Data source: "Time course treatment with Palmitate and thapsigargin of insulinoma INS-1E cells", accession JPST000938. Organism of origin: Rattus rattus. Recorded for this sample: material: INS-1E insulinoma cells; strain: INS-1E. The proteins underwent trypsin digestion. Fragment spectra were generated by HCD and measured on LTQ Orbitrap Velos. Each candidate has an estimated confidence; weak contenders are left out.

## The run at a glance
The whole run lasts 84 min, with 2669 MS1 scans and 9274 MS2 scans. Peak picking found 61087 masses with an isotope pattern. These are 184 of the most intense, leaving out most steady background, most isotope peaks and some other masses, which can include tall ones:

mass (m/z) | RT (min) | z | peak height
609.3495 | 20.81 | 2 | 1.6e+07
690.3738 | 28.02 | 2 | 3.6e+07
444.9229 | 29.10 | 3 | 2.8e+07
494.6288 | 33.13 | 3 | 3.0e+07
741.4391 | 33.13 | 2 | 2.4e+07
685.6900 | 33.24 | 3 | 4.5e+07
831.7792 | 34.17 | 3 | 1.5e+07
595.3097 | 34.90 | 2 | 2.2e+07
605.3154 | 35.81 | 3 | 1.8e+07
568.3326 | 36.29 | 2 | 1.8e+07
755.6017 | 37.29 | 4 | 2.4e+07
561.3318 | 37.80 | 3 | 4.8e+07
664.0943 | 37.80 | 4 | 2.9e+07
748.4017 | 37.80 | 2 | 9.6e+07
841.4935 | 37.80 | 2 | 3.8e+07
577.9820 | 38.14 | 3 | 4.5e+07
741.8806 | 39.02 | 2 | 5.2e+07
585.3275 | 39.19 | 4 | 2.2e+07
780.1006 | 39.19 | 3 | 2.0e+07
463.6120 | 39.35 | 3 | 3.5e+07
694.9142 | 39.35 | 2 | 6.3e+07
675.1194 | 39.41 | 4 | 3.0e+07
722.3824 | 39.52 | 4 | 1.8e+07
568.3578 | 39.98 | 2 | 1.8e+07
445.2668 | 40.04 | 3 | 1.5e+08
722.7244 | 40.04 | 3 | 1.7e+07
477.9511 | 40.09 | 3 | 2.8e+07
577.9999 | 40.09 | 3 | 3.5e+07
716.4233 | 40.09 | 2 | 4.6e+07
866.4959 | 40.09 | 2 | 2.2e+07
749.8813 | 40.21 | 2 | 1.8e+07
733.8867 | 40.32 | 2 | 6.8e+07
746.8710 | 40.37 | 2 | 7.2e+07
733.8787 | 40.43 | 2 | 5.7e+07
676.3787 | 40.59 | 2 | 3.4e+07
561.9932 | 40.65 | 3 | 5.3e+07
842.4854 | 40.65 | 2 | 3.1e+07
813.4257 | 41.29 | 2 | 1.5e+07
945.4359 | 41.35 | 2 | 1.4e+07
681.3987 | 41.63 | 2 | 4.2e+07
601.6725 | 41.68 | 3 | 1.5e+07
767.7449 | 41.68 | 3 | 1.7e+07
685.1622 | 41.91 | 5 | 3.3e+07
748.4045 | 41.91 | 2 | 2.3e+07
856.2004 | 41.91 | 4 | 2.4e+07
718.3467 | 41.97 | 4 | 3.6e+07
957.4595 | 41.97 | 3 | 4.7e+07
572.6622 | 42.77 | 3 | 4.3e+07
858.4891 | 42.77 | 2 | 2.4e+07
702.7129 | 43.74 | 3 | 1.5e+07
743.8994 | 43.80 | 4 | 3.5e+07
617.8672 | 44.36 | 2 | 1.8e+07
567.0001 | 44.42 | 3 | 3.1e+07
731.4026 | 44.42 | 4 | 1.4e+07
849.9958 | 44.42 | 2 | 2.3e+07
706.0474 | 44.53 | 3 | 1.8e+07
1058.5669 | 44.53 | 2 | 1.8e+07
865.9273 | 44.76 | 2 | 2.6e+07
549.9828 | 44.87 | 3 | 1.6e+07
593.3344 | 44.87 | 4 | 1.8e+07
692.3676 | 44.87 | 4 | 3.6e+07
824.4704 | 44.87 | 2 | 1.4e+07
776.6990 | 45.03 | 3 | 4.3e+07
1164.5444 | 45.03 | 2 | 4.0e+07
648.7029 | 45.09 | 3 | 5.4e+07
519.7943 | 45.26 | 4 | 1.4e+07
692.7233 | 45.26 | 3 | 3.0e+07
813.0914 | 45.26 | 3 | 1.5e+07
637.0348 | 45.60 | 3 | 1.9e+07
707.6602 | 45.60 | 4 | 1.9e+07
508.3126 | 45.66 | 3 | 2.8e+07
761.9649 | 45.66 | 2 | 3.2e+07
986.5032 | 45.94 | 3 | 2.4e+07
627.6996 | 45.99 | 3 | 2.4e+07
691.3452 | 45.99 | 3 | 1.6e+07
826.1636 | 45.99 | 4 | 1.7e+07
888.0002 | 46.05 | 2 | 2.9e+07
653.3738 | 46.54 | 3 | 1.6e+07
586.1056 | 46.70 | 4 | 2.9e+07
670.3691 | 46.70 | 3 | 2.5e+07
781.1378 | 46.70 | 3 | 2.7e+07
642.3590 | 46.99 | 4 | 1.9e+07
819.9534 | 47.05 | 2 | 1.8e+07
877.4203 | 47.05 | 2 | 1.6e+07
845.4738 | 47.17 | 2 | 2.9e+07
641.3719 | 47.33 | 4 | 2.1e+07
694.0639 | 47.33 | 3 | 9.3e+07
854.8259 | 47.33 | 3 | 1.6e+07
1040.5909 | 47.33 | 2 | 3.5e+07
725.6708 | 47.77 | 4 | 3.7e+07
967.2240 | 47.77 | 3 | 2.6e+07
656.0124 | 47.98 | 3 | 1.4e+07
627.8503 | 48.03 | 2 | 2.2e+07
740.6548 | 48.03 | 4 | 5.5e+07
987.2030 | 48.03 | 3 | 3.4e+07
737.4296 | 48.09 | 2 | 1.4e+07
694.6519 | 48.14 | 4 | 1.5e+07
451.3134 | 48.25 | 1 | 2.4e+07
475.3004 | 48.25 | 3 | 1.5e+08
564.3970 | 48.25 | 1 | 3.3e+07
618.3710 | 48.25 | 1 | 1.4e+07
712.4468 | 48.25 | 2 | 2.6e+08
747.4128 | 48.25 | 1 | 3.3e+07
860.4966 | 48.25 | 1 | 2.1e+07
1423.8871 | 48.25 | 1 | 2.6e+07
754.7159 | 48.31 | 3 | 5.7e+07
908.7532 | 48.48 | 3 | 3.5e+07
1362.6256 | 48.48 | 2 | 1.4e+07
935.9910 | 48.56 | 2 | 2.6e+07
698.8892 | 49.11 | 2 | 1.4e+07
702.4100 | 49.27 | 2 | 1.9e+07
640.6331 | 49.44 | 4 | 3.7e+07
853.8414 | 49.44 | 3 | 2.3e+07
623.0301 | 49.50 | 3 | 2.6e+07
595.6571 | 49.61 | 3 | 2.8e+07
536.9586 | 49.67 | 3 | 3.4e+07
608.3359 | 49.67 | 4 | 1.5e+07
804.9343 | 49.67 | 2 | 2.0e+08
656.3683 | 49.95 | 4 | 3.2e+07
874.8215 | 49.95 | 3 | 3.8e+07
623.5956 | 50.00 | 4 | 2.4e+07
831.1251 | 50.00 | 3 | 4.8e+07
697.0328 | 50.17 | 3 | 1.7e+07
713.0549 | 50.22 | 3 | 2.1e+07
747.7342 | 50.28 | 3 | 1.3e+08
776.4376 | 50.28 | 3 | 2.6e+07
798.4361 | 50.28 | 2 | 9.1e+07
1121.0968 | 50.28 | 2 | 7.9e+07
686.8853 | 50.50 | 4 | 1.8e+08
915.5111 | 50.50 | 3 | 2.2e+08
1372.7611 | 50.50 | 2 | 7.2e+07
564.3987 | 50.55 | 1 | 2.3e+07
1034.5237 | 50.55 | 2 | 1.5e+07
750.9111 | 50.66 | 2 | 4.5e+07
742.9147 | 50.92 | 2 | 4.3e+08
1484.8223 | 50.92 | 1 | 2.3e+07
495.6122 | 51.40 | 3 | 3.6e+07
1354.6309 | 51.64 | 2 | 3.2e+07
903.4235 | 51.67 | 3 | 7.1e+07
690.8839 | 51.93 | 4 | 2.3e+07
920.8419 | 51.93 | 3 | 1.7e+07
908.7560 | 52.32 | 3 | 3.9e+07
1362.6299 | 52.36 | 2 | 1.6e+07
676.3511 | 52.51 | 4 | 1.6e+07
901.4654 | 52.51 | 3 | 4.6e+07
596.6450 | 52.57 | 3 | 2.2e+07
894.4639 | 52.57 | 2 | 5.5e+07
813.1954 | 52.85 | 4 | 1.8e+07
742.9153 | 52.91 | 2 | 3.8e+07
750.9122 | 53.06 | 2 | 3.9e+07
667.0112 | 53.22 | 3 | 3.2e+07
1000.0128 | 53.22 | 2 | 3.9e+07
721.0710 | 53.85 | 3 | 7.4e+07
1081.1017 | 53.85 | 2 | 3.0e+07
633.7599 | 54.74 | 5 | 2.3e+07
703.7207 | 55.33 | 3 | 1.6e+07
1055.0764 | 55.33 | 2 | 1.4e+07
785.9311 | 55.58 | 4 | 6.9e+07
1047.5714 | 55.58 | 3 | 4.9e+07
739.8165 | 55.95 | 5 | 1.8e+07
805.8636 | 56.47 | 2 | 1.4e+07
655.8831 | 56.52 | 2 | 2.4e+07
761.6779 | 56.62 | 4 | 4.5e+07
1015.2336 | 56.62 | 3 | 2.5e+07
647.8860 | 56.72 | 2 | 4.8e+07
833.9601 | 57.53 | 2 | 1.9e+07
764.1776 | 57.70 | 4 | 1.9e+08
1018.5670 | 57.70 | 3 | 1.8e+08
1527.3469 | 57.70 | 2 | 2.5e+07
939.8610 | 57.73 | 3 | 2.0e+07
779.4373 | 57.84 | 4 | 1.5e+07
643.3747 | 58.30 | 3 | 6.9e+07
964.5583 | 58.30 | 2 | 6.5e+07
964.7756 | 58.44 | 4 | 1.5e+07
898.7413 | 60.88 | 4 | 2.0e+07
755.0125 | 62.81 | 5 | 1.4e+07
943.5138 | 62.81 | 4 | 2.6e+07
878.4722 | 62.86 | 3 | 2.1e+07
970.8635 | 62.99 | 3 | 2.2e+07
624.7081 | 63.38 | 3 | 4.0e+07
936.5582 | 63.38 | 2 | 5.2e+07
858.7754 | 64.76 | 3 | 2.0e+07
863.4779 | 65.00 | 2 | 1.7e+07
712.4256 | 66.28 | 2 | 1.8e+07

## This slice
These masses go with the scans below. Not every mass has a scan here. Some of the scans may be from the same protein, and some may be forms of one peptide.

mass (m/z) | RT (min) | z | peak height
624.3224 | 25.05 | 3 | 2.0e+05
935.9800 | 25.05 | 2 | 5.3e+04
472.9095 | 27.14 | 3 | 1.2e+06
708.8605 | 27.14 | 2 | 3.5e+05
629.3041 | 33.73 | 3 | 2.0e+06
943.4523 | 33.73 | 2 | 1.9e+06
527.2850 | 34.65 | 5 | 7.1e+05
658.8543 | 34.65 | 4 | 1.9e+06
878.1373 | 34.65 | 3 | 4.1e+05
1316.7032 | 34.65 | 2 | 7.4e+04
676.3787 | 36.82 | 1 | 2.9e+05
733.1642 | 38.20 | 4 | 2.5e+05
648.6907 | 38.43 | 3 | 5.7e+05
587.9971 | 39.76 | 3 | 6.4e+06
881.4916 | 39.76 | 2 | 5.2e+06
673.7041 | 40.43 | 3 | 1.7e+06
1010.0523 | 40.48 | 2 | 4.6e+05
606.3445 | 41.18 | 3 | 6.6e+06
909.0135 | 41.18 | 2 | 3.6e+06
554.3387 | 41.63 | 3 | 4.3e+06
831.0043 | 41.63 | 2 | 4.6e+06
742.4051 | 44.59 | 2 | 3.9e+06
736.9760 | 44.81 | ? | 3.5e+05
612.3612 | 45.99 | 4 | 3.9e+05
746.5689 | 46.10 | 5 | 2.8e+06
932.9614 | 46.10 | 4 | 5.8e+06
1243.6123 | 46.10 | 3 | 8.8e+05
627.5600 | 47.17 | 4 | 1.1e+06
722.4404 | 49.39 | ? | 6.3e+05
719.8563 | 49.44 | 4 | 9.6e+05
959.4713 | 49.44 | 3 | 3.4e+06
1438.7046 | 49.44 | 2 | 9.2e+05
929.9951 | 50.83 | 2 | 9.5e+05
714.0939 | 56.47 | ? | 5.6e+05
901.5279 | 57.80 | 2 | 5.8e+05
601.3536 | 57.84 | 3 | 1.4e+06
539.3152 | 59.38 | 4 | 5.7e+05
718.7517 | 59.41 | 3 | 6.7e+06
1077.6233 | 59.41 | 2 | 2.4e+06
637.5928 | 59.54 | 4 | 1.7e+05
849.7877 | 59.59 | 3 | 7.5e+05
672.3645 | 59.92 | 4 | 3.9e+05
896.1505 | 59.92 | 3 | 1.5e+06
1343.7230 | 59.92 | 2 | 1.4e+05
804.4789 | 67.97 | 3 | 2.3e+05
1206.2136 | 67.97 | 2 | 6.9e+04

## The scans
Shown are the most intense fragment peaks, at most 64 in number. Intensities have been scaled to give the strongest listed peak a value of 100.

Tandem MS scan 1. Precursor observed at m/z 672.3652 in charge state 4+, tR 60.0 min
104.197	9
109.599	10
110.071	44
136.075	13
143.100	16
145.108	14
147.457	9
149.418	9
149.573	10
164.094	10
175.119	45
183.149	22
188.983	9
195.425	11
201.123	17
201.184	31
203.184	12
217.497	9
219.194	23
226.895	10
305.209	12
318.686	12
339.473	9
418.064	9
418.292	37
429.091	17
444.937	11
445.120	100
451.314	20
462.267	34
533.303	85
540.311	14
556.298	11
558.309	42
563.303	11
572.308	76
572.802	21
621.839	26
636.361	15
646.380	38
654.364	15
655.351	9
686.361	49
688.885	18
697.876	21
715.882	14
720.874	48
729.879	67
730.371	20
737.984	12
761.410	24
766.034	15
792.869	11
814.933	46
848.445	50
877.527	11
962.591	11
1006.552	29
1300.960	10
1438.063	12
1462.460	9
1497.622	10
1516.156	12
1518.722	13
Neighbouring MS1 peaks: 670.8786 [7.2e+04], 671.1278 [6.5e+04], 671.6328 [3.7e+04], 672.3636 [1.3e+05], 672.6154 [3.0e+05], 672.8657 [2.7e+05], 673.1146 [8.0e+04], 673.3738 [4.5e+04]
Assignments: 175.119 y1, 462.267 y4, 533.303 y5, 646.380 y6, 761.410 y7, 848.445 y8, 558.309 y11 2+, 418.292 b1, 636.361 b3, 877.527 b5, 1006.552 b6, 572.308 b7 2+, 621.839 b8 2+, 686.361 b9 2+, 729.879 b10 2+, 814.933 b12 2+, 563.303 b7-H2O 2+, 720.874 b10-H2O 2+, 201.123 int SL, 110.071 imm H, 305.209 cleaved tag, 572.802 b7 2+ isotope, 730.371 b10 2+ isotope
Candidate sequences:
* (itraq8)-LAM(ox)LQEHVESLGPISDLASTVR	0.99

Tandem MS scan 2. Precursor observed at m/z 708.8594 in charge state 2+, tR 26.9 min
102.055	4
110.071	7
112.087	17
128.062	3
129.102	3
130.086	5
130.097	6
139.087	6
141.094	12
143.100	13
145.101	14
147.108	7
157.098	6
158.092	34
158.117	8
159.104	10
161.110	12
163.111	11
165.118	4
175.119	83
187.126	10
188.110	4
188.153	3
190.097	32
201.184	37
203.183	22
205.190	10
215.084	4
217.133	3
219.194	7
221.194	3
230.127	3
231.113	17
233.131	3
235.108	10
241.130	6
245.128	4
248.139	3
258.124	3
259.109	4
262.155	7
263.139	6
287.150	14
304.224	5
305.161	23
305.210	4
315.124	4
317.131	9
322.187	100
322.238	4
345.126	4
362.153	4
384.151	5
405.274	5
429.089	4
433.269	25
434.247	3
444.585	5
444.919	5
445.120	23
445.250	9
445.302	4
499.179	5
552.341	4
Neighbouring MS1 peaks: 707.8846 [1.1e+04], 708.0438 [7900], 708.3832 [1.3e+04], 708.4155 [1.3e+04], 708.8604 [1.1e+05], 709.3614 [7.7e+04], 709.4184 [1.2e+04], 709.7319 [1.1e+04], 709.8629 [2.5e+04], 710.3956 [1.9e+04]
Assignments: 175.119 y1, 322.187 y2, 433.269 b1, 158.092 y1-NH3, 305.161 y2-NH3, 405.274 a1, 552.341 a2, 102.055 imm E, 112.087 imm R-NH3, 305.210 cleaved tag
Candidate sequences:
* (itraq8)-QFREDDFR	0.90

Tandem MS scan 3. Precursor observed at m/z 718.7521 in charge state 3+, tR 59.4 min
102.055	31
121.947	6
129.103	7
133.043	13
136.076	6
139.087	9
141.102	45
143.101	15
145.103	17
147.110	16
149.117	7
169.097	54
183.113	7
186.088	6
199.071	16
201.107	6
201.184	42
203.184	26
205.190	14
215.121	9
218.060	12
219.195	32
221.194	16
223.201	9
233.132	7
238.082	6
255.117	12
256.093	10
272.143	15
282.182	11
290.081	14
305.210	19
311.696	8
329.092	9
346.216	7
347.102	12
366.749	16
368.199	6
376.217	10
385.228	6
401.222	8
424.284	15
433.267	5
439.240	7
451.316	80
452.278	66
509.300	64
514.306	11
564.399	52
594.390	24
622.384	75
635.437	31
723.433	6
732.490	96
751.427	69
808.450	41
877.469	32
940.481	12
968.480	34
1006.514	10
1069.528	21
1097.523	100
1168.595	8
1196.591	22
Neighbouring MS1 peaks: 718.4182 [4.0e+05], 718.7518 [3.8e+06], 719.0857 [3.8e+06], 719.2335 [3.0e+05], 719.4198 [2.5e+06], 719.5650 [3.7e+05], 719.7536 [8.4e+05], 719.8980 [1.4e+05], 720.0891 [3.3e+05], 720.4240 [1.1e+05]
Assignments: 451.316 y1, 564.399 y2, 635.437 y3, 732.490 y4, 366.749 y4 2+, 452.278 b1, 509.300 b2, 622.384 b3, 751.427 b4, 808.450 b5, 968.480 b6, 1097.523 b7, 1196.591 b8, 424.284 a1, 594.390 a3, 723.433 a4, 940.481 a6, 1069.528 a7, 1168.595 a8, 141.102 int PA-CO, 169.097 int PA, 218.060 int GC(cam), 282.182 int IPA, 290.081 int C(cam)E, 329.092 int EGC(cam)-H2O, 347.102 int EGC(cam), 102.055 imm E, 133.043 imm C(cam), 305.210 cleaved tag
Candidate sequences:
* (itraq8)-FGLEGC(cam)EVLIPALK(itraq8)	0.99

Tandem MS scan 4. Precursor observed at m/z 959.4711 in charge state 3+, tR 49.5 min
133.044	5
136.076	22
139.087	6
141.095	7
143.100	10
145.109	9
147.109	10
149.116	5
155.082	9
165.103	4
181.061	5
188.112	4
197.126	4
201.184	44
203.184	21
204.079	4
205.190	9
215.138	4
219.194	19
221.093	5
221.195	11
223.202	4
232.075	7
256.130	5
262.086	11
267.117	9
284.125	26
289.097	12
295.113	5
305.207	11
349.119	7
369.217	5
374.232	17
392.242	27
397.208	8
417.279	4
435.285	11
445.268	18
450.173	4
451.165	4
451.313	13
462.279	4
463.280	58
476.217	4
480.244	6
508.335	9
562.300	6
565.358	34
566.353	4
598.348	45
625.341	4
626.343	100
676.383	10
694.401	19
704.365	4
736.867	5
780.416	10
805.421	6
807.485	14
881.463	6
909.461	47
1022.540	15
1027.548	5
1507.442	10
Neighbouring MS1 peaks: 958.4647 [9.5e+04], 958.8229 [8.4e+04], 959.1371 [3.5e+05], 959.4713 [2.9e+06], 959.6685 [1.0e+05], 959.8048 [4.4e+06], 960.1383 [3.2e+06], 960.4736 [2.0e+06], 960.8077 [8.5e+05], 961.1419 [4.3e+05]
Assignments: 451.313 y1, 508.335 y2, 565.358 y3, 694.401 y4, 807.485 y5, 392.242 b1, 463.280 b2, 626.343 b3, 780.416 b5, 909.461 b6, 1022.540 b7, 676.383 y4-H2O, 445.268 b2-H2O, 435.285 a2, 598.348 a3, 881.463 a6, 155.082 int PG, 197.126 int IT-H2O, 204.079 int C(cam)A-CO, 215.138 int IT, 221.093 int GY, 232.075 int C(cam)A, 262.086 int NM(ox), 267.117 int M(ox)F-CO, 284.125 int PGQ(deam), 289.097 int C(cam)AG, 295.113 int M(ox)F, 349.119 int SNM(ox), 397.208 int PGQ(deam)I, 133.044 imm C(cam), 136.076 imm Y, 305.207 cleaved tag, 566.353 y3 isotope
Candidate sequences:
* (itraq8)-SAYPGQ(deam)ITSNM(ox)FC(cam)AGYLEGGK(itraq8)	0.90

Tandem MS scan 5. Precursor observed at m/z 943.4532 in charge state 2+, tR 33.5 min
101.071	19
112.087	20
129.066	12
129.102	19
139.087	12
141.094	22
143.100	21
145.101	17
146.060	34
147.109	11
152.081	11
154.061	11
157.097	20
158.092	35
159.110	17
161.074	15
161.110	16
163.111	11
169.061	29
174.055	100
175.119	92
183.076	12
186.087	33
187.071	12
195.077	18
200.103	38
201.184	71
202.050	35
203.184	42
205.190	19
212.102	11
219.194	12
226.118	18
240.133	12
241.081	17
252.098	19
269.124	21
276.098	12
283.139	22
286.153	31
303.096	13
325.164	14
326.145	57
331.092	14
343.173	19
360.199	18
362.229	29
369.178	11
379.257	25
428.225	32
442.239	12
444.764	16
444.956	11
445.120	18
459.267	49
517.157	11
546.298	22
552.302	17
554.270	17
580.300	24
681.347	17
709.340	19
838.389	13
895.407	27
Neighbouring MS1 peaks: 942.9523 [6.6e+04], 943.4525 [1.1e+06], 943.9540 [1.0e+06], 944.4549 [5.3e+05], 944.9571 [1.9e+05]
Assignments: 175.119 y1, 360.199 y3, 459.267 y4, 546.298 y5, 362.229 b1, 580.300 b2, 709.340 b3, 838.389 b4, 895.407 b5, 158.092 y1-NH3, 286.153 y2-NH3, 343.173 y3-NH3, 442.239 y4-NH3, 552.302 a2, 681.347 a3, 101.071 imm Q, 112.087 imm R-NH3
Candidate sequences:
* (itraq8)-GW(diox)EEGVAQM(ox)SVGQR	0.90

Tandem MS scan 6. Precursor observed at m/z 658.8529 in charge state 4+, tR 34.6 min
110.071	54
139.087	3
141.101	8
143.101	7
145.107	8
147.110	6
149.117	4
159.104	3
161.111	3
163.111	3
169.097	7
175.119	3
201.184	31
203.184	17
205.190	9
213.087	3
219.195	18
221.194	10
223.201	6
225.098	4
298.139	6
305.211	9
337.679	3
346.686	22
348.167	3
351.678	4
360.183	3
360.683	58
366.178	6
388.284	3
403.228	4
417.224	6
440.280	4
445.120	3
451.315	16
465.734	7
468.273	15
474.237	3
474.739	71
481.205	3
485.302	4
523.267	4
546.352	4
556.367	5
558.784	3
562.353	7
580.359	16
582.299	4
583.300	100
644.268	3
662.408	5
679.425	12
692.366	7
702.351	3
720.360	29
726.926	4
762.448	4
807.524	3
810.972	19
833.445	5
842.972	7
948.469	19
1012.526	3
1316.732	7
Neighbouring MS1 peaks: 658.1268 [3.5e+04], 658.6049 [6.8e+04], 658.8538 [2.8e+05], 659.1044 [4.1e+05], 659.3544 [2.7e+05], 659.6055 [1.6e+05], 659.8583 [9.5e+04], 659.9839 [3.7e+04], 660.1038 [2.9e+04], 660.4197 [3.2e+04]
Assignments: 451.315 y1, 580.359 y2, 679.425 y3, 556.367 y4 2+, 842.972 y9 2+, 468.273 b1, 583.300 b2, 720.360 b3, 360.683 b3 2+, 833.445 b4, 417.224 b4 2+, 948.469 b5, 474.739 b5 2+, 523.267 b6 2+, 558.784 b7 2+, 562.353 y2-H2O, 810.972 y9-CH4SO 2+, 702.351 b3-H2O, 351.678 b3-H2O 2+, 465.734 b5-H2O 2+, 440.280 a1, 692.366 a3, 141.101 int PA-CO, 169.097 int PA, 213.087 int DP, 298.139 int PAE, 366.178 int DHL, 481.205 int DHLD, 110.071 imm H, 305.211 cleaved tag
Candidate sequences:
* (itraq8)-YDHLDPAEM(ox)EK(itraq8)VEK(itraq8)	0.99

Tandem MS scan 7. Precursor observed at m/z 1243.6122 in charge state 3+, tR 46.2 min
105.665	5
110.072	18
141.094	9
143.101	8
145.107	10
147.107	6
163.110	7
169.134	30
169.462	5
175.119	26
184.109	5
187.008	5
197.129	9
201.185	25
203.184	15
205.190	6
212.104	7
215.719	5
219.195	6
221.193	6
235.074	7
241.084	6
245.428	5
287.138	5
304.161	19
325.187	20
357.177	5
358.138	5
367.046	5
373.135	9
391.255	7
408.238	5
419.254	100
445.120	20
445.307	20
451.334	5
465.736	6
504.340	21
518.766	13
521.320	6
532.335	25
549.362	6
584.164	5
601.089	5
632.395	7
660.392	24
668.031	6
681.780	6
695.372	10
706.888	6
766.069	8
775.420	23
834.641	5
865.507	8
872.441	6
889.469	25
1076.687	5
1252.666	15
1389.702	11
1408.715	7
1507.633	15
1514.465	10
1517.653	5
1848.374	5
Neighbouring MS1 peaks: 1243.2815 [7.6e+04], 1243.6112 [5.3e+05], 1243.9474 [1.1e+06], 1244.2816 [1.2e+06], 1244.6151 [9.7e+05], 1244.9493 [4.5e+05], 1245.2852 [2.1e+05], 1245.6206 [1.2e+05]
Assignments: 175.119 y1, 304.161 y2, 865.507 y4, 1252.666 y7, 1389.702 y8, 695.372 y8 2+, 419.254 b1, 532.335 b2, 660.392 b3, 775.420 b4, 889.469 b5, 287.138 y2-NH3, 872.441 b5-NH3, 391.255 a1, 504.340 a2, 632.395 a3, 169.134 int PV-CO, 197.129 int PV, 235.074 int M(ox)S, 325.187 int PVQ, 357.177 int LQD, 358.138 int QDN, 373.135 int QED, 110.072 imm H
Candidate sequences:
* (itraq8)-NLQDNFQEDPVQM(ox)SM(ox)IIHNC(cam)LK(itraq8)EER	0.90

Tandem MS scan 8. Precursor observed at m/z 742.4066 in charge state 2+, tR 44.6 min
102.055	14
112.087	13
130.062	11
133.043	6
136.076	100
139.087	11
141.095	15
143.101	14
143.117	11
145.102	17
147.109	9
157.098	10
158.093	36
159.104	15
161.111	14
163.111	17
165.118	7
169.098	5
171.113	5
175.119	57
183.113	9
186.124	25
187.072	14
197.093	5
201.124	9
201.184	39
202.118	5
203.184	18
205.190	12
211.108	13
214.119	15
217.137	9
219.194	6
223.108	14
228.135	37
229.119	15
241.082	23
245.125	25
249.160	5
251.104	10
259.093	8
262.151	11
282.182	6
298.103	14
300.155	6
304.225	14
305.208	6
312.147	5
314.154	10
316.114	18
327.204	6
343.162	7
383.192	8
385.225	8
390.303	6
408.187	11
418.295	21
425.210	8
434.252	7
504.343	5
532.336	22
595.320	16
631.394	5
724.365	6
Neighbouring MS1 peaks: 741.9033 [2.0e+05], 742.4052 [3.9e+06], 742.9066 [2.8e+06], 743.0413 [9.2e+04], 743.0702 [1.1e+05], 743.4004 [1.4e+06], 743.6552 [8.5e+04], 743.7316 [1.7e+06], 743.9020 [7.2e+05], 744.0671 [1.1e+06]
Assignments: 175.119 y1, 262.151 y2, 425.210 y3, 595.320 y5, 724.365 y6, 418.295 b1, 532.336 b2, 631.394 b3, 158.093 y1-NH3, 245.125 y2-NH3, 408.187 y3-NH3, 390.303 a1, 504.343 a2, 298.103 int EEG-H2O, 300.155 int EGL, 316.114 int EEG, 343.162 int NVE, 102.055 imm E, 112.087 imm R-NH3, 136.076 imm Y, 305.208 cleaved tag
Candidate sequences:
* (itraq8)-LNVEEGLYSR	0.99

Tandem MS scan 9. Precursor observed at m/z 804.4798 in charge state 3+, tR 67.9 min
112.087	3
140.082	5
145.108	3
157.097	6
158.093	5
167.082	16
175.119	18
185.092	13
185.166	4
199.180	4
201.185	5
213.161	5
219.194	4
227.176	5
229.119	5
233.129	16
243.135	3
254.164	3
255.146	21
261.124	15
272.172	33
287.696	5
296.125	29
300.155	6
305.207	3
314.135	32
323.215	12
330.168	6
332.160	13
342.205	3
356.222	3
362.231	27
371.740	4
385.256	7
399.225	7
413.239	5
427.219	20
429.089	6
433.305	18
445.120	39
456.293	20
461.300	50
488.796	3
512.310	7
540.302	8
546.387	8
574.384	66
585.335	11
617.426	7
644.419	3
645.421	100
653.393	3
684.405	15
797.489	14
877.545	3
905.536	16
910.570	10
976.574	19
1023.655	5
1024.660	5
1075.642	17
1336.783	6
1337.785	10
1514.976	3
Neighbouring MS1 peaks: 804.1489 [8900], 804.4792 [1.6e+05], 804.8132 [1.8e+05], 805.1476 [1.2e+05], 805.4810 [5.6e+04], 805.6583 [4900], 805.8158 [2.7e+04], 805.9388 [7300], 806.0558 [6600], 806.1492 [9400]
Assignments: 175.119 y1, 272.172 y2, 385.256 y3, 456.293 y4, 585.335 y5, 684.405 y6, 797.489 y7, 910.570 y8, 1023.655 y9, 1336.783 y12, 362.231 b1, 461.300 b2, 574.384 b3, 645.421 b4, 905.536 b6, 976.574 b7, 1075.642 b8, 158.093 y1-NH3, 254.164 y2-H2O, 255.146 y2-NH3, 433.305 a2, 546.387 a3, 617.426 a4, 877.545 a6, 157.097 int PS-CO, 167.082 int PS-H2O, 185.092 int PS, 185.166 int VL-CO, 199.180 int LL-CO, 213.161 int VL, 227.176 int LL, 229.119 int VE, 233.129 int PY-CO, 243.135 int EL, 261.124 int PY, 296.125 int PSE-H2O, 300.155 int VEA, 314.135 int PSE, 330.168 int SEL, 332.160 int APY, 342.205 int LVE, 356.222 int ELL, 413.239 int LVEA, 427.219 int PSEL, 540.302 int PSELL, 653.393 int PSELLL, 112.087 imm R-NH3, 305.207 cleaved tag, 1024.660 y9 isotope, 1337.785 y12 isotope
Candidate sequences:
* (itraq8)-GVLAPYAVPSELLLVEAIPR	0.99

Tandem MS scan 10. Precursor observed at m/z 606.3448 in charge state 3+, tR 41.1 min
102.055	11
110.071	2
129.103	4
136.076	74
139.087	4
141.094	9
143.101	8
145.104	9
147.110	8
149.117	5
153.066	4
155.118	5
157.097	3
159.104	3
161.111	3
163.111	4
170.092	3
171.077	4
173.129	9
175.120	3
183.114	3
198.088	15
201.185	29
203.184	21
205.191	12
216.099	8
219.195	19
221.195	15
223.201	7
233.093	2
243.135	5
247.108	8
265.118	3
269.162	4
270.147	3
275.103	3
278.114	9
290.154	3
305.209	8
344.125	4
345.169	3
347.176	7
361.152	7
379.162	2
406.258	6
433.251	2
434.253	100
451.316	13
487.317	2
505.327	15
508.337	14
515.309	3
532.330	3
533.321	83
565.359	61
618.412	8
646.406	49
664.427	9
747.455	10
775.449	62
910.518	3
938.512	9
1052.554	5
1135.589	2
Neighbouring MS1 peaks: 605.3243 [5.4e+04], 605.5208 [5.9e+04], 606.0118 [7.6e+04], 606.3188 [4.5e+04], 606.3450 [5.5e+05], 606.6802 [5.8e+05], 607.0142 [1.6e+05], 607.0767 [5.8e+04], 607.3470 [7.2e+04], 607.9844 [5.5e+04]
Assignments: 451.316 y1, 508.337 y2, 565.359 y3, 664.427 y4, 434.253 b1, 533.321 b2, 646.406 b3, 775.449 b4, 938.512 b5, 1052.554 b6, 515.309 b2-H2O, 1135.589 b7-H2O, 406.258 a1, 505.327 a2, 618.412 a3, 747.455 a4, 910.518 a5, 129.103 int VG-CO, 157.097 int VG, 198.088 int NT-H2O, 216.099 int NT, 243.135 int LE, 278.114 int YN, 361.152 int YNT-H2O, 379.162 int YNT, 102.055 imm E, 136.076 imm Y, 305.209 cleaved tag
Candidate sequences:
* (itraq8)-EVLEYNTVGGK(itraq8)	0.99

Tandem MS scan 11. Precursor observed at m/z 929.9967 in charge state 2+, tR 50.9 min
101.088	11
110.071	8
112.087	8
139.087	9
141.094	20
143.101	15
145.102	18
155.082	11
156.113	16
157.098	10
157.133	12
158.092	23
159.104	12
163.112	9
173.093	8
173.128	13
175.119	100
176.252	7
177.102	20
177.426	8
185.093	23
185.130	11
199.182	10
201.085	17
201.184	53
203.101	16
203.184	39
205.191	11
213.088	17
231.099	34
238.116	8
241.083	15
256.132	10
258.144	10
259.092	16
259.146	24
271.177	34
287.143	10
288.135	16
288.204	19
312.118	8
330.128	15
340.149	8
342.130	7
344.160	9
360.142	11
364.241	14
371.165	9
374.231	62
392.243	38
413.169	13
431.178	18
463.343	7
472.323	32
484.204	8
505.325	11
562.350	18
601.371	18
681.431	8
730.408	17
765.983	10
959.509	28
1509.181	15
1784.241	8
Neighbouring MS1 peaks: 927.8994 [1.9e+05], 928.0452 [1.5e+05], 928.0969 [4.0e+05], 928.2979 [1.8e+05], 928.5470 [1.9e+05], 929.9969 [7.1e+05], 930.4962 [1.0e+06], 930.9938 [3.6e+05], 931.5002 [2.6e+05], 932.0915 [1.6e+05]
Assignments: 175.119 y1, 288.204 y2, 472.323 y4, 601.371 y5, 730.408 y6, 392.243 b1, 505.325 b2, 562.350 b3, 158.092 y1-NH3, 271.177 y2-NH3, 312.118 int EEA-H2O, 330.128 int EEA, 342.130 int TEE-H2O, 360.142 int TEE, 431.178 int ATEE, 112.087 imm R-NH3
Candidate sequences:
* (itraq8)-SLGFTM(ox)ATEEAIIR	0.99

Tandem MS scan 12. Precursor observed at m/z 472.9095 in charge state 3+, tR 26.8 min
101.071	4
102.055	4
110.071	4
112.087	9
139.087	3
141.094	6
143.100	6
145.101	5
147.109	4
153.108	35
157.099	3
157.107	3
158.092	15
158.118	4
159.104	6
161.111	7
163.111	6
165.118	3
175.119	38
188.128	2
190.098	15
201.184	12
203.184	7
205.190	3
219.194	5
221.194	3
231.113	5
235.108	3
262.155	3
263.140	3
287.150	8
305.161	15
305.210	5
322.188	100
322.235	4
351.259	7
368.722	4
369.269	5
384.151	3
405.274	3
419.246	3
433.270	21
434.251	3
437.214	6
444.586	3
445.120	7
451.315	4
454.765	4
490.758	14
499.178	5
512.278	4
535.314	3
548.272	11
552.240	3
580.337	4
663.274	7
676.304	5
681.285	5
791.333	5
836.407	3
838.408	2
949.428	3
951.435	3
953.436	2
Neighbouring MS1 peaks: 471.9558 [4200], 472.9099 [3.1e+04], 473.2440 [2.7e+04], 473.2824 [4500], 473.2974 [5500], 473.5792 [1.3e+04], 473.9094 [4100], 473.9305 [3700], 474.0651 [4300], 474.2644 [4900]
The same neutral mass as scan 2, in a different charge state and at about the same time. The peaks in common include scan 2's b1, y1 and y2.
Assignments: 175.119 y1, 322.188 y2, 437.214 y3, 552.240 y4, 681.285 y5, 433.270 b1, 580.337 b2, 368.722 b3 2+, 490.758 b5 2+, 548.272 b6 2+, 157.107 y1-H2O, 158.092 y1-NH3, 305.161 y2-NH3, 663.274 y5-H2O, 405.274 a1, 101.071 imm Q, 102.055 imm E, 112.087 imm R-NH3, 305.210 cleaved tag
Candidate sequences:
* (itraq8)-QFREDDFR	0.99

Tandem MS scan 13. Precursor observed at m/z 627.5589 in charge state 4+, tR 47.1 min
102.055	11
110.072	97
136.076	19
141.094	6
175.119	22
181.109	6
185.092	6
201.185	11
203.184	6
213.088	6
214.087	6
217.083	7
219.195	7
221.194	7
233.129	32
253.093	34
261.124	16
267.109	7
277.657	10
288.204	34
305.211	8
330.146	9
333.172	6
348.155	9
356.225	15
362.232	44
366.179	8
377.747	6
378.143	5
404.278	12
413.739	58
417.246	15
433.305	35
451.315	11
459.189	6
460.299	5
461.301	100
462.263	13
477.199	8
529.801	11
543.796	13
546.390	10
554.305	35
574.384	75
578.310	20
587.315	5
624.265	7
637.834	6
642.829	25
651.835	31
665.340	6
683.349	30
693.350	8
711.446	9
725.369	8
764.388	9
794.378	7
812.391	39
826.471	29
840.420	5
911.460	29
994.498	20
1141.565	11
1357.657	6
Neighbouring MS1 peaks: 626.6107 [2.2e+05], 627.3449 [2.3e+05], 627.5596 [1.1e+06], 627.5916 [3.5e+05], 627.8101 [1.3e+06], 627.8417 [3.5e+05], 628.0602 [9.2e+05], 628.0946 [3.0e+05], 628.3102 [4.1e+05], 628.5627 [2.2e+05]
Assignments: 175.119 y1, 288.204 y2, 417.246 y3, 554.305 y4, 277.657 y4 2+, 683.349 y5, 812.391 y6, 911.460 y7, 362.232 b1, 461.301 b2, 574.384 b3, 711.446 b4, 356.225 b4 2+, 826.471 b5, 413.739 b5 2+, 462.263 b6 2+, 543.796 b7 2+, 587.315 b8 2+, 651.835 b9 2+, 725.369 b10 2+, 665.340 y5-H2O, 333.172 y5-H2O 2+, 794.378 y6-H2O, 994.498 y8-CH4SO, 1141.565 y9-CH4SO, 1357.657 y11-CH4SO, 578.310 b8-H2O 2+, 642.829 b9-H2O 2+, 433.305 a2, 546.390 a3, 185.092 int DP-CO, 213.088 int DP, 217.083 int SE, 233.129 int PY-CO, 253.093 int HD, 261.124 int PY, 267.109 int EH, 330.146 int PYS-H2O, 348.155 int PYS, 366.179 int IHD, 477.199 int PYSE, 624.265 int PYSEF, 102.055 imm E, 110.072 imm H, 136.076 imm Y, 305.211 cleaved tag
Candidate sequences:
* (itraq8)-GVIHDPYSEFM(ox)VEEHELR	0.99

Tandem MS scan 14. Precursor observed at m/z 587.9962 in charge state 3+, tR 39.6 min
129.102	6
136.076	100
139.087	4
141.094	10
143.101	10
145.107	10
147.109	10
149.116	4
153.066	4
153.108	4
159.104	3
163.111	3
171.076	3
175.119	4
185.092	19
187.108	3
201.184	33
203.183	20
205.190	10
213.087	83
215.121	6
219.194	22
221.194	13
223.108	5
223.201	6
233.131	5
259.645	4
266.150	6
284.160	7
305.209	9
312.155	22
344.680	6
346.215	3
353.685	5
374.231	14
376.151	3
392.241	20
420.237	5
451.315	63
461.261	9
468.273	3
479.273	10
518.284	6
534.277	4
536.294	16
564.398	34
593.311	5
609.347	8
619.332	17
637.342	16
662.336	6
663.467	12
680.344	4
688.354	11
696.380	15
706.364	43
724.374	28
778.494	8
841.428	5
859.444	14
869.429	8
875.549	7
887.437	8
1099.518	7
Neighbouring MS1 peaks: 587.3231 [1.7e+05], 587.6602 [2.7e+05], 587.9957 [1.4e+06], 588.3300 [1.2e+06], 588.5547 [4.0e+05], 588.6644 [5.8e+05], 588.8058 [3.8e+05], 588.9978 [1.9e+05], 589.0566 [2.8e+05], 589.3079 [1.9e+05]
Assignments: 451.315 y1, 564.398 y2, 663.467 y3, 778.494 y4, 875.549 y5, 392.241 b1, 479.273 b2, 536.294 b3, 637.342 b4, 724.374 b5, 887.437 b6, 1099.518 b8, 461.261 b2-H2O, 518.284 b3-H2O, 619.332 b4-H2O, 706.364 b5-H2O, 869.429 b6-H2O, 609.347 a4, 696.380 a5, 859.444 a6, 185.092 int PD-CO, 213.087 int PD, 312.155 int PDV, 376.151 int YPD, 136.076 imm Y, 305.209 cleaved tag
Candidate sequences:
* (itraq8)-SSGTSYPDVLK(itraq8)	0.99

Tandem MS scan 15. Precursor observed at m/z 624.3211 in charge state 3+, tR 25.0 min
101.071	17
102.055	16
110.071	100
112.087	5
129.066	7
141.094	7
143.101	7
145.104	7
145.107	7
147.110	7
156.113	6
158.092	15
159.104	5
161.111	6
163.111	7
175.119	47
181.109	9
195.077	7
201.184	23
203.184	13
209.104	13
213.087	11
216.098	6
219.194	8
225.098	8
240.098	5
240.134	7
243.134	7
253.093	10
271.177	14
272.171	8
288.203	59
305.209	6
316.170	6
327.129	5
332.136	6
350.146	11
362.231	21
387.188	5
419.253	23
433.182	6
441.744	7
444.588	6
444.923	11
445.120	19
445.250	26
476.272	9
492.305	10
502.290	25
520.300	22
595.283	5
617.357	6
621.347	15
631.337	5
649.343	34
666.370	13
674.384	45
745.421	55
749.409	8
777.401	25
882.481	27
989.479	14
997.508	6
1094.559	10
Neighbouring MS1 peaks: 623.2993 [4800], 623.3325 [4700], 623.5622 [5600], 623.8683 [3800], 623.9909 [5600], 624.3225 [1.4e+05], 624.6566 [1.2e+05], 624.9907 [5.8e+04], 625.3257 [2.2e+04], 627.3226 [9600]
Assignments: 175.119 y1, 288.203 y2, 617.357 y5, 674.384 y6, 745.421 y7, 882.481 y8, 441.744 y8 2+, 997.508 y9, 1094.559 y10, 362.231 b1, 419.253 b2, 520.300 b3, 649.343 b4, 777.401 b5, 989.479 b7, 158.092 y1-NH3, 271.177 y2-NH3, 502.290 b3-H2O, 631.337 b4-H2O, 492.305 a3, 621.347 a4, 749.409 a5, 129.066 int AG, 181.109 int HA-CO, 209.104 int HA, 213.087 int PD, 216.098 int AGS, 225.098 int DH-CO, 243.134 int LE, 253.093 int DH, 350.146 int PDH, 387.188 int GSLE, 101.071 imm Q, 102.055 imm E, 110.071 imm H, 112.087 imm R-NH3, 305.209 cleaved tag
Candidate sequences:
* (itraq8)-GGTEQPDHAGSLELR	0.99

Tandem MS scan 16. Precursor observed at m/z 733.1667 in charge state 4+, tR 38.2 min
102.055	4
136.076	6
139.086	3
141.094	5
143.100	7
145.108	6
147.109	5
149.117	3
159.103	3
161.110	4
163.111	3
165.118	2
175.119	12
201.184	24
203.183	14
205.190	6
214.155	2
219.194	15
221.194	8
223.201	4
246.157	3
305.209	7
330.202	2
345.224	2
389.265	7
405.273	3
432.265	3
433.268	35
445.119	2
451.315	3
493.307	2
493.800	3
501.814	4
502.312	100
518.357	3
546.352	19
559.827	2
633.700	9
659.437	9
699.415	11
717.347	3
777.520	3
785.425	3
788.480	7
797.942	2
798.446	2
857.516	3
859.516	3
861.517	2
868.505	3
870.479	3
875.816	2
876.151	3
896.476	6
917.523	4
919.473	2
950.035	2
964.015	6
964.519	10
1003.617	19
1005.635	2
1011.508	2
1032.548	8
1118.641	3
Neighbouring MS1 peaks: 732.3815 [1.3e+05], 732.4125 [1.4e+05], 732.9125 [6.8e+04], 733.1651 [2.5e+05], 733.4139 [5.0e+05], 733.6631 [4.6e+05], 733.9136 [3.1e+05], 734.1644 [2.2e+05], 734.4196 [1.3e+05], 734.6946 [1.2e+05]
Assignments: 175.119 y1, 246.157 y2, 345.224 y3, 777.520 y4, 389.265 y4 2+, 1003.617 y6, 502.312 y6 2+, 1118.641 y7, 559.827 y7 2+, 868.505 y10 2+, 950.035 y11 2+, 633.700 y11 3+, 433.268 b1, 546.352 b2, 659.437 b3, 788.480 b4, 917.523 b5, 964.015 b11 2+, 493.307 y6-H2O 2+, 493.800 y6-NH3 2+, 859.516 y10-H2O 2+, 405.273 a1, 518.357 a2, 102.055 imm E, 136.076 imm Y, 305.209 cleaved tag, 964.519 b11 2+ isotope
Candidate sequences:
* (itraq8)-QILEENYGQK(itraq8)DPEK(itraq8)VAR	0.99

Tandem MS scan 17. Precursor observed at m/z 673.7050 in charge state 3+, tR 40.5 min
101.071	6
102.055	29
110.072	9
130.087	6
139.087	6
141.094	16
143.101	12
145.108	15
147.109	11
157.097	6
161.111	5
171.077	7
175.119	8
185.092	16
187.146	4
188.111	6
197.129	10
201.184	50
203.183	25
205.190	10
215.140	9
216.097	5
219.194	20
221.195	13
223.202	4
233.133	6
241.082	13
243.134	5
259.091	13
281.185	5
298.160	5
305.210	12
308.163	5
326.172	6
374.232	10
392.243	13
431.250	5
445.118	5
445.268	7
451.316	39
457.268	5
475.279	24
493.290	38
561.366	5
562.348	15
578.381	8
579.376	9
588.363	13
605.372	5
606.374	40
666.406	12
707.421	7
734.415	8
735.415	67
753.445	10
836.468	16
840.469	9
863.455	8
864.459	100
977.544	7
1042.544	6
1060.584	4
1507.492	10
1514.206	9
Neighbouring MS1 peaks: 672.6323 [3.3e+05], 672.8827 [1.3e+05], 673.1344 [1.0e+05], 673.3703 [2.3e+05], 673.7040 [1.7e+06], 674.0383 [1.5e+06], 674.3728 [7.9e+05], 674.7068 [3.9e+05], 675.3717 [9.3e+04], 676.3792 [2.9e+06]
Assignments: 451.316 y1, 579.376 y2, 666.406 y3, 753.445 y4, 840.469 y5, 392.243 b1, 493.290 b2, 606.374 b3, 735.415 b4, 864.459 b5, 977.544 b6, 561.366 y2-H2O, 562.348 y2-NH3, 475.279 b2-H2O, 588.363 b3-H2O, 1060.584 b7-H2O, 578.381 a3, 707.421 a4, 836.468 a5, 187.146 int TI-CO, 197.129 int TI-H2O, 215.140 int TI, 216.097 int SQ, 241.082 int EE-H2O, 243.134 int IE, 259.091 int EE, 101.071 imm Q, 102.055 imm E, 305.210 cleaved tag
Candidate sequences:
* (itraq8)-STIEEITTSSSQK(itraq8)	0.99

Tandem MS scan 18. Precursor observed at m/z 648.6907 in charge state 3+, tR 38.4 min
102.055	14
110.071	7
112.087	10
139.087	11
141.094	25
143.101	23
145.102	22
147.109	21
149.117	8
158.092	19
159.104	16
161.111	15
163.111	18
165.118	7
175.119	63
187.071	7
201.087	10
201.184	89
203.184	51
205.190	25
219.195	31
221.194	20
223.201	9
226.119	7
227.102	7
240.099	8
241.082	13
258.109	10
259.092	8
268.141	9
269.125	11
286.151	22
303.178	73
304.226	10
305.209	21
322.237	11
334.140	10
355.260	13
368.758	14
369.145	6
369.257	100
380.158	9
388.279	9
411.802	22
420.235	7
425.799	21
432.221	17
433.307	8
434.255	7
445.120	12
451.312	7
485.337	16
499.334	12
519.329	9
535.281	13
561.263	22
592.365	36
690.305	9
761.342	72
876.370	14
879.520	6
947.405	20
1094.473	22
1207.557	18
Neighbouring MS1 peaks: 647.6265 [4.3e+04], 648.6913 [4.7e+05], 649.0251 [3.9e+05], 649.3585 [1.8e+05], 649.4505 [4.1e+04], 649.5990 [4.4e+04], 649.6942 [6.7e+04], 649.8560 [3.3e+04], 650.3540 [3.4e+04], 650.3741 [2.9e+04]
Assignments: 175.119 y1, 303.178 y2, 432.221 y3, 561.263 y4, 690.305 y5, 761.342 y6, 876.370 y7, 947.405 y8, 1094.473 y9, 1207.557 y10, 369.257 b1 2+, 425.799 b2 2+, 499.334 b3 2+, 592.365 b5 2+, 158.092 y1-NH3, 286.151 y2-NH3, 187.071 int AD, 201.087 int AE, 240.099 int EQ-H2O, 241.082 int EE-H2O, 258.109 int EQ, 259.092 int EE, 334.140 int FAD, 102.055 imm E, 112.087 imm R-NH3, 305.209 cleaved tag
Candidate sequences:
* (itraq8)-K(itraq8)LFADAEEEQR	0.99

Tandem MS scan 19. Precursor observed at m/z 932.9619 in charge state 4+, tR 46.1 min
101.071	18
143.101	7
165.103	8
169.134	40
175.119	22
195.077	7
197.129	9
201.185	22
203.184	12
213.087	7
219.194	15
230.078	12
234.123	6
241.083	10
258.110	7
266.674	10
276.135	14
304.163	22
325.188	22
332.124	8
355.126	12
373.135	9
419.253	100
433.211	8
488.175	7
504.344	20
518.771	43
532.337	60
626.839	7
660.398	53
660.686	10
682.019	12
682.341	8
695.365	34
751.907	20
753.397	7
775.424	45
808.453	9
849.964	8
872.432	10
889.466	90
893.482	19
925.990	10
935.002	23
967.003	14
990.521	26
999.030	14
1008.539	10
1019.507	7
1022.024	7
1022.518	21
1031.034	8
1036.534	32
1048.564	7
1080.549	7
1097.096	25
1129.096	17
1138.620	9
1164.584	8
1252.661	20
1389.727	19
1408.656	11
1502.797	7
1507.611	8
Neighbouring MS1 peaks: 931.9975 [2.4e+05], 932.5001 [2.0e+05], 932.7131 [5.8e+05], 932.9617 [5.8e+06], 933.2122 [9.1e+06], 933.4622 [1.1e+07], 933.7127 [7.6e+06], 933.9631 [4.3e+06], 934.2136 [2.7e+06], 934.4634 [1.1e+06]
The same neutral mass as scan 7, in a different charge state and at about the same time. The peaks in common include that scan's b3, b4, b5, y1, y2, y7, y8 and y8 2+.
Assignments: 175.119 y1, 304.163 y2, 433.211 y3, 1138.620 y6, 1252.661 y7, 626.839 y7 2+, 1389.727 y8, 695.365 y8 2+, 1502.797 y9, 751.907 y9 2+, 808.453 y10 2+, 419.253 b1, 532.337 b2, 660.398 b3, 775.424 b4, 889.466 b5, 1036.534 b6, 1164.584 b7, 1408.656 b9, 872.432 b5-NH3, 1019.507 b6-NH3, 504.344 a2, 1008.539 a6, 169.134 int PV-CO, 197.129 int PV, 213.087 int DP, 230.078 int DN, 258.110 int QE, 276.135 int FQ, 325.188 int PVQ, 355.126 int QED-H2O, 373.135 int QED, 101.071 imm Q
Candidate sequences:
* (itraq8)-NLQDNFQEDPVQM(ox)SM(ox)IIHNC(cam)LK(itraq8)EER	0.99

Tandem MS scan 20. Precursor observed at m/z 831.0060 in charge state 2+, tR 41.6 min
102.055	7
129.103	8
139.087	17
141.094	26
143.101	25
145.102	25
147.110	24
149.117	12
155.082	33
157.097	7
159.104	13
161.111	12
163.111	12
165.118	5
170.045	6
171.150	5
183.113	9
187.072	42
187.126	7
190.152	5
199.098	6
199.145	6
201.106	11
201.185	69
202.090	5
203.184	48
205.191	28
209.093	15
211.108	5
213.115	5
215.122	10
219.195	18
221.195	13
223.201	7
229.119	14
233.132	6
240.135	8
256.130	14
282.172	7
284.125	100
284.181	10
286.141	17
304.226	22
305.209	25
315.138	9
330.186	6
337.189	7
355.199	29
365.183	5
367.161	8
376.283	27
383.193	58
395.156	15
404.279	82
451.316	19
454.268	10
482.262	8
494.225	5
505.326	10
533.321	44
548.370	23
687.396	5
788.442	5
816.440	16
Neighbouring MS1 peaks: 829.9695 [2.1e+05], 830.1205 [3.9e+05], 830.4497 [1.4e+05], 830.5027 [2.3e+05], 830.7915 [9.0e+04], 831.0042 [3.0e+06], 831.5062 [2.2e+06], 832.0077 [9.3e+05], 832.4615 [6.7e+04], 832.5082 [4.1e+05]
Assignments: 451.316 y1, 548.370 y2, 404.279 b1, 533.321 b2, 687.396 b4, 816.440 b5, 376.283 a1, 505.326 a2, 788.442 a5, 102.055 imm E, 305.209 cleaved tag
Candidate sequences:
* (itraq8)-VEPGEVVVPK(itraq8)	0.99

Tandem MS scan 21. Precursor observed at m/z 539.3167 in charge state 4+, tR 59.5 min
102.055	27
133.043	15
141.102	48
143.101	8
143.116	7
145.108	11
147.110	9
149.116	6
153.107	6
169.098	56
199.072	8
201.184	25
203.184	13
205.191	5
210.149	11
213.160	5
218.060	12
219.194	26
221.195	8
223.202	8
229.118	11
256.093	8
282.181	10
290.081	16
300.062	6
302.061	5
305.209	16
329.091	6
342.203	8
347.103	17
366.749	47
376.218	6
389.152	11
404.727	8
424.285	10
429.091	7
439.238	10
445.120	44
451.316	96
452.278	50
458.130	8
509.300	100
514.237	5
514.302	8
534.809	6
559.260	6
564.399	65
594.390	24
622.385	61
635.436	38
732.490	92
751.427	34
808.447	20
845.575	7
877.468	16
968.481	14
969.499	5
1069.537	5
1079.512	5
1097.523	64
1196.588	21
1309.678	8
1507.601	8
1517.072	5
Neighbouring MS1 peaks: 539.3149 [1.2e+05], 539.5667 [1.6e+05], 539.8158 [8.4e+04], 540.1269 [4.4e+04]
The same neutral mass as scan 3, at another charge and at about the same time. Shared peaks include scan 3's b6, b7, b8, y1, y2, y3, y4 and y4 2+.
Assignments: 451.316 y1, 564.399 y2, 635.436 y3, 732.490 y4, 366.749 y4 2+, 845.575 y5, 452.278 b1, 509.300 b2, 622.385 b3, 751.427 b4, 808.447 b5, 968.481 b6, 1097.523 b7, 1196.588 b8, 1309.678 b9, 1079.512 b7-H2O, 424.285 a1, 594.390 a3, 1069.537 a7, 534.809 parent-H2O 4+, 141.102 int PA-CO, 169.098 int PA, 213.160 int VL, 218.060 int GC(cam), 229.118 int EV, 282.181 int IPA, 290.081 int C(cam)E, 329.091 int EGC(cam)-H2O, 342.203 int EVL, 347.103 int EGC(cam), 389.152 int C(cam)EV, 102.055 imm E, 133.043 imm C(cam), 305.209 cleaved tag, 969.499 b6 isotope
Candidate sequences:
* (itraq8)-FGLEGC(cam)EVLIPALK(itraq8)	0.99

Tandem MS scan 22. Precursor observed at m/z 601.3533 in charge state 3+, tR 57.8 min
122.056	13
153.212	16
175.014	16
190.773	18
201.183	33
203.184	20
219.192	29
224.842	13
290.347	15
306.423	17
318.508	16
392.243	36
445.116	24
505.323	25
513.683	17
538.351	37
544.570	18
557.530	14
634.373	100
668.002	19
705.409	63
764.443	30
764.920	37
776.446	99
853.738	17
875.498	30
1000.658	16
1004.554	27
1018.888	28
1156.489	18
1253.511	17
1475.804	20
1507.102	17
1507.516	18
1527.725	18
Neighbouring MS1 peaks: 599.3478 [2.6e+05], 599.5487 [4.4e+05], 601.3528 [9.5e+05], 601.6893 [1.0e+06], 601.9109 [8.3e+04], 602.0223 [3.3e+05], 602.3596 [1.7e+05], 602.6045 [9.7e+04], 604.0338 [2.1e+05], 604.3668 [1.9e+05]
Assignments: 538.351 y2, 392.243 b1, 505.323 b2, 634.373 b3, 705.409 b4, 776.446 b5, 875.498 b6, 1004.554 b7
Candidate sequences:
* (itraq8)-SIEAAVEFISK(itraq8)	0.99

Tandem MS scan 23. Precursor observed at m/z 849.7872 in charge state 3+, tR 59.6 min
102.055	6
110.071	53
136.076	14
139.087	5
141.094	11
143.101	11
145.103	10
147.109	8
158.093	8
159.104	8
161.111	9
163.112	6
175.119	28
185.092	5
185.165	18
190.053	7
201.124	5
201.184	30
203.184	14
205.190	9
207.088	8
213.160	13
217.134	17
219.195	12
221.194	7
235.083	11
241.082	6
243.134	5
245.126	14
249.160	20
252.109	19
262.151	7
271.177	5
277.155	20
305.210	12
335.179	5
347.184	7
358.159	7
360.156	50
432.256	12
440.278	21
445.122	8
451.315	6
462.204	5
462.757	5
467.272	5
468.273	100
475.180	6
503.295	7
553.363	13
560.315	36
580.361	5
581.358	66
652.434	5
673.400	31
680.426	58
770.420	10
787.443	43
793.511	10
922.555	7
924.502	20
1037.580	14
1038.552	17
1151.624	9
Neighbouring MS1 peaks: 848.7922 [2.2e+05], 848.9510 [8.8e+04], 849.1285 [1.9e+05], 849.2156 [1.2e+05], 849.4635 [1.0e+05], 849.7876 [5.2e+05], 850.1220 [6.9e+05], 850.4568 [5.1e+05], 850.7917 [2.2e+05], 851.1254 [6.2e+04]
Assignments: 175.119 y1, 262.151 y2, 432.256 y4, 503.295 y5, 560.315 y6, 673.400 y7, 787.443 y8, 924.502 y9, 462.757 y9 2+, 1038.552 y10, 1151.624 y11, 468.273 b1, 581.358 b2, 680.426 b3, 793.511 b4, 922.555 b5, 1037.580 b6, 158.093 y1-NH3, 245.126 y2-NH3, 770.420 y8-NH3, 440.278 a1, 553.363 a2, 652.434 a3, 185.165 int IV-CO, 201.124 int LS, 213.160 int IV, 243.134 int IE, 252.109 int NH, 358.159 int IED, 360.156 int DPF, 475.180 int DPFD, 102.055 imm E, 110.071 imm H, 136.076 imm Y, 305.210 cleaved tag
Candidate sequences:
* (itraq8)-YIVIEDPFDLNHNLGAGLSR	0.99

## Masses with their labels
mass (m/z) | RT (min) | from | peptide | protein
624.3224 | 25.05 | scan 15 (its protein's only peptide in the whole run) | (itraq8)-GGTEQPDHAGSLELR | Arap1 (rests on one peptide)
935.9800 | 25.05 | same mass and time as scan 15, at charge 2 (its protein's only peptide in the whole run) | (itraq8)-GGTEQPDHAGSLELR | Arap1 (rests on one peptide)
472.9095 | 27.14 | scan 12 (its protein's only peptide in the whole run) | (itraq8)-QFREDDFR | Shmt2 (rests on one peptide)
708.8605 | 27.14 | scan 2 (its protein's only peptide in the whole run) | (itraq8)-QFREDDFR | Shmt2 (rests on one peptide)
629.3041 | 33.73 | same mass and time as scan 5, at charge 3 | (itraq8)-GW(diox)EEGVAQM(ox)SVGQR | Fkbp1a
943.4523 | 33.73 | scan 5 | (itraq8)-GW(diox)EEGVAQM(ox)SVGQR | Fkbp1a
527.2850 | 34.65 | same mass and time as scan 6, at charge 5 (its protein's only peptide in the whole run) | (itraq8)-YDHLDPAEM(ox)EK(itraq8)VEK(itraq8) | Hspa4l (rests on one peptide)
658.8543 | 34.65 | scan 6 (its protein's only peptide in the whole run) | (itraq8)-YDHLDPAEM(ox)EK(itraq8)VEK(itraq8) | Hspa4l (rests on one peptide)
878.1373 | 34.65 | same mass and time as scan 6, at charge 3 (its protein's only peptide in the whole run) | (itraq8)-YDHLDPAEM(ox)EK(itraq8)VEK(itraq8) | Hspa4l (rests on one peptide)
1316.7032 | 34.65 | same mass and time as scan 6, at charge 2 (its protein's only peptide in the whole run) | (itraq8)-YDHLDPAEM(ox)EK(itraq8)VEK(itraq8) | Hspa4l (rests on one peptide)
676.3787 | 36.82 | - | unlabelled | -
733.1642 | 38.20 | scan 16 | (itraq8)-QILEENYGQK(itraq8)DPEK(itraq8)VAR | Fdps
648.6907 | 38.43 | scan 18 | (itraq8)-K(itraq8)LFADAEEEQR | Nsf
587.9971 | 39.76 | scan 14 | (itraq8)-SSGTSYPDVLK(itraq8) | PRSS1 of Bos taurus, a contaminant
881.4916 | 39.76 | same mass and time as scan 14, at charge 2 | (itraq8)-SSGTSYPDVLK(itraq8) | PRSS1 of Bos taurus, a contaminant
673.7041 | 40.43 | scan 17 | (itraq8)-STIEEITTSSSQK(itraq8) | Ina
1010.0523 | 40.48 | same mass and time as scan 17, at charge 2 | (itraq8)-STIEEITTSSSQK(itraq8) | Ina
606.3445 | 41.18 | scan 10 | (itraq8)-EVLEYNTVGGK(itraq8) | Fdps
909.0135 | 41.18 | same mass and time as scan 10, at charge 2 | (itraq8)-EVLEYNTVGGK(itraq8) | Fdps
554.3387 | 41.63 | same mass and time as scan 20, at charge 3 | (itraq8)-VEPGEVVVPK(itraq8) | Parp1
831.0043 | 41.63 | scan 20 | (itraq8)-VEPGEVVVPK(itraq8) | Parp1
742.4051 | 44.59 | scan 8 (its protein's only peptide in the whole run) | (itraq8)-LNVEEGLYSR | Glt8d1 (rests on one peptide)
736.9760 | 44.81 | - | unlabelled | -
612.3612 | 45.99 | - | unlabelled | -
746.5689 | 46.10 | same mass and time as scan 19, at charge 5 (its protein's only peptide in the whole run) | (itraq8)-NLQDNFQEDPVQM(ox)SM(ox)IIHNC(cam)LK(itraq8)EER | Stat1 (rests on one peptide)
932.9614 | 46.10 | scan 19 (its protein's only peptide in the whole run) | (itraq8)-NLQDNFQEDPVQM(ox)SM(ox)IIHNC(cam)LK(itraq8)EER | Stat1 (rests on one peptide)
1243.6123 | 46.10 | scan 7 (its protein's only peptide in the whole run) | (itraq8)-NLQDNFQEDPVQM(ox)SM(ox)IIHNC(cam)LK(itraq8)EER | Stat1 (rests on one peptide)
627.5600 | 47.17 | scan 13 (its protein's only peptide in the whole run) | (itraq8)-GVIHDPYSEFM(ox)VEEHELR | Tubgcp2 (rests on one peptide)
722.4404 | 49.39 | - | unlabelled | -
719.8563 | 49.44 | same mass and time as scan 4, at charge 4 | (itraq8)-SAYPGQ(deam)ITSNM(ox)FC(cam)AGYLEGGK(itraq8) | PRSS1 of Bos taurus, a contaminant
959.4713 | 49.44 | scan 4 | (itraq8)-SAYPGQ(deam)ITSNM(ox)FC(cam)AGYLEGGK(itraq8) | PRSS1 of Bos taurus, a contaminant
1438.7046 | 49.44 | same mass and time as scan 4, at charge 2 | (itraq8)-SAYPGQ(deam)ITSNM(ox)FC(cam)AGYLEGGK(itraq8) | PRSS1 of Bos taurus, a contaminant
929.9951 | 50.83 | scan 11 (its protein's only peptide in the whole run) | (itraq8)-SLGFTM(ox)ATEEAIIR | Mvp (rests on one peptide)
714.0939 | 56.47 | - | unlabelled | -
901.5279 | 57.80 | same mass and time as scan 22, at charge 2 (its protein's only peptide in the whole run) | (itraq8)-SIEAAVEFISK(itraq8) | Lats1 (rests on one peptide)
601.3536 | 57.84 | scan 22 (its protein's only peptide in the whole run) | (itraq8)-SIEAAVEFISK(itraq8) | Lats1 (rests on one peptide)
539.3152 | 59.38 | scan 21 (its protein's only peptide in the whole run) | (itraq8)-FGLEGC(cam)EVLIPALK(itraq8) | Ogdh (rests on one peptide)
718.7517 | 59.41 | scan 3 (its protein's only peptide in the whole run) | (itraq8)-FGLEGC(cam)EVLIPALK(itraq8) | Ogdh (rests on one peptide)
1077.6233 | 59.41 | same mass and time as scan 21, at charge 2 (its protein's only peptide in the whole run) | (itraq8)-FGLEGC(cam)EVLIPALK(itraq8) | Ogdh (rests on one peptide)
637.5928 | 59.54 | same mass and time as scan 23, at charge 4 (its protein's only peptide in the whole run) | (itraq8)-YIVIEDPFDLNHNLGAGLSR | Tut7 (rests on one peptide)
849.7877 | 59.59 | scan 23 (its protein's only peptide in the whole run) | (itraq8)-YIVIEDPFDLNHNLGAGLSR | Tut7 (rests on one peptide)
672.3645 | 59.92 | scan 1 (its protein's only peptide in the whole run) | (itraq8)-LAM(ox)LQEHVESLGPISDLASTVR | Ckap4 (rests on one peptide)
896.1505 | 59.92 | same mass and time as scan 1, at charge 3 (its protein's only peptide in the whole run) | (itraq8)-LAM(ox)LQEHVESLGPISDLASTVR | Ckap4 (rests on one peptide)
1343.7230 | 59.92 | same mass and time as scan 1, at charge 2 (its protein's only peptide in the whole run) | (itraq8)-LAM(ox)LQEHVESLGPISDLASTVR | Ckap4 (rests on one peptide)
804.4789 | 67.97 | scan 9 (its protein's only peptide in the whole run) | (itraq8)-GVLAPYAVPSELLLVEAIPR | Acsf3 (rests on one peptide)
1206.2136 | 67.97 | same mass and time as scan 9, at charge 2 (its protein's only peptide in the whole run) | (itraq8)-GVLAPYAVPSELLLVEAIPR | Acsf3 (rests on one peptide)

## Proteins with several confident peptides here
- Scans 4 and 14: 2 peptides of Serine protease 1 (PRSS1, P00760, Bos taurus), a common contaminant. These scans cover residues 149-159 and 173-193 of its 246 residues.
- Scans 10 and 16: 2 peptides of Farnesyl pyrophosphate synthase (Fdps, P05369, Rattus norvegicus). These scans cover residues 47-57 and 284-300 of its 353 residues.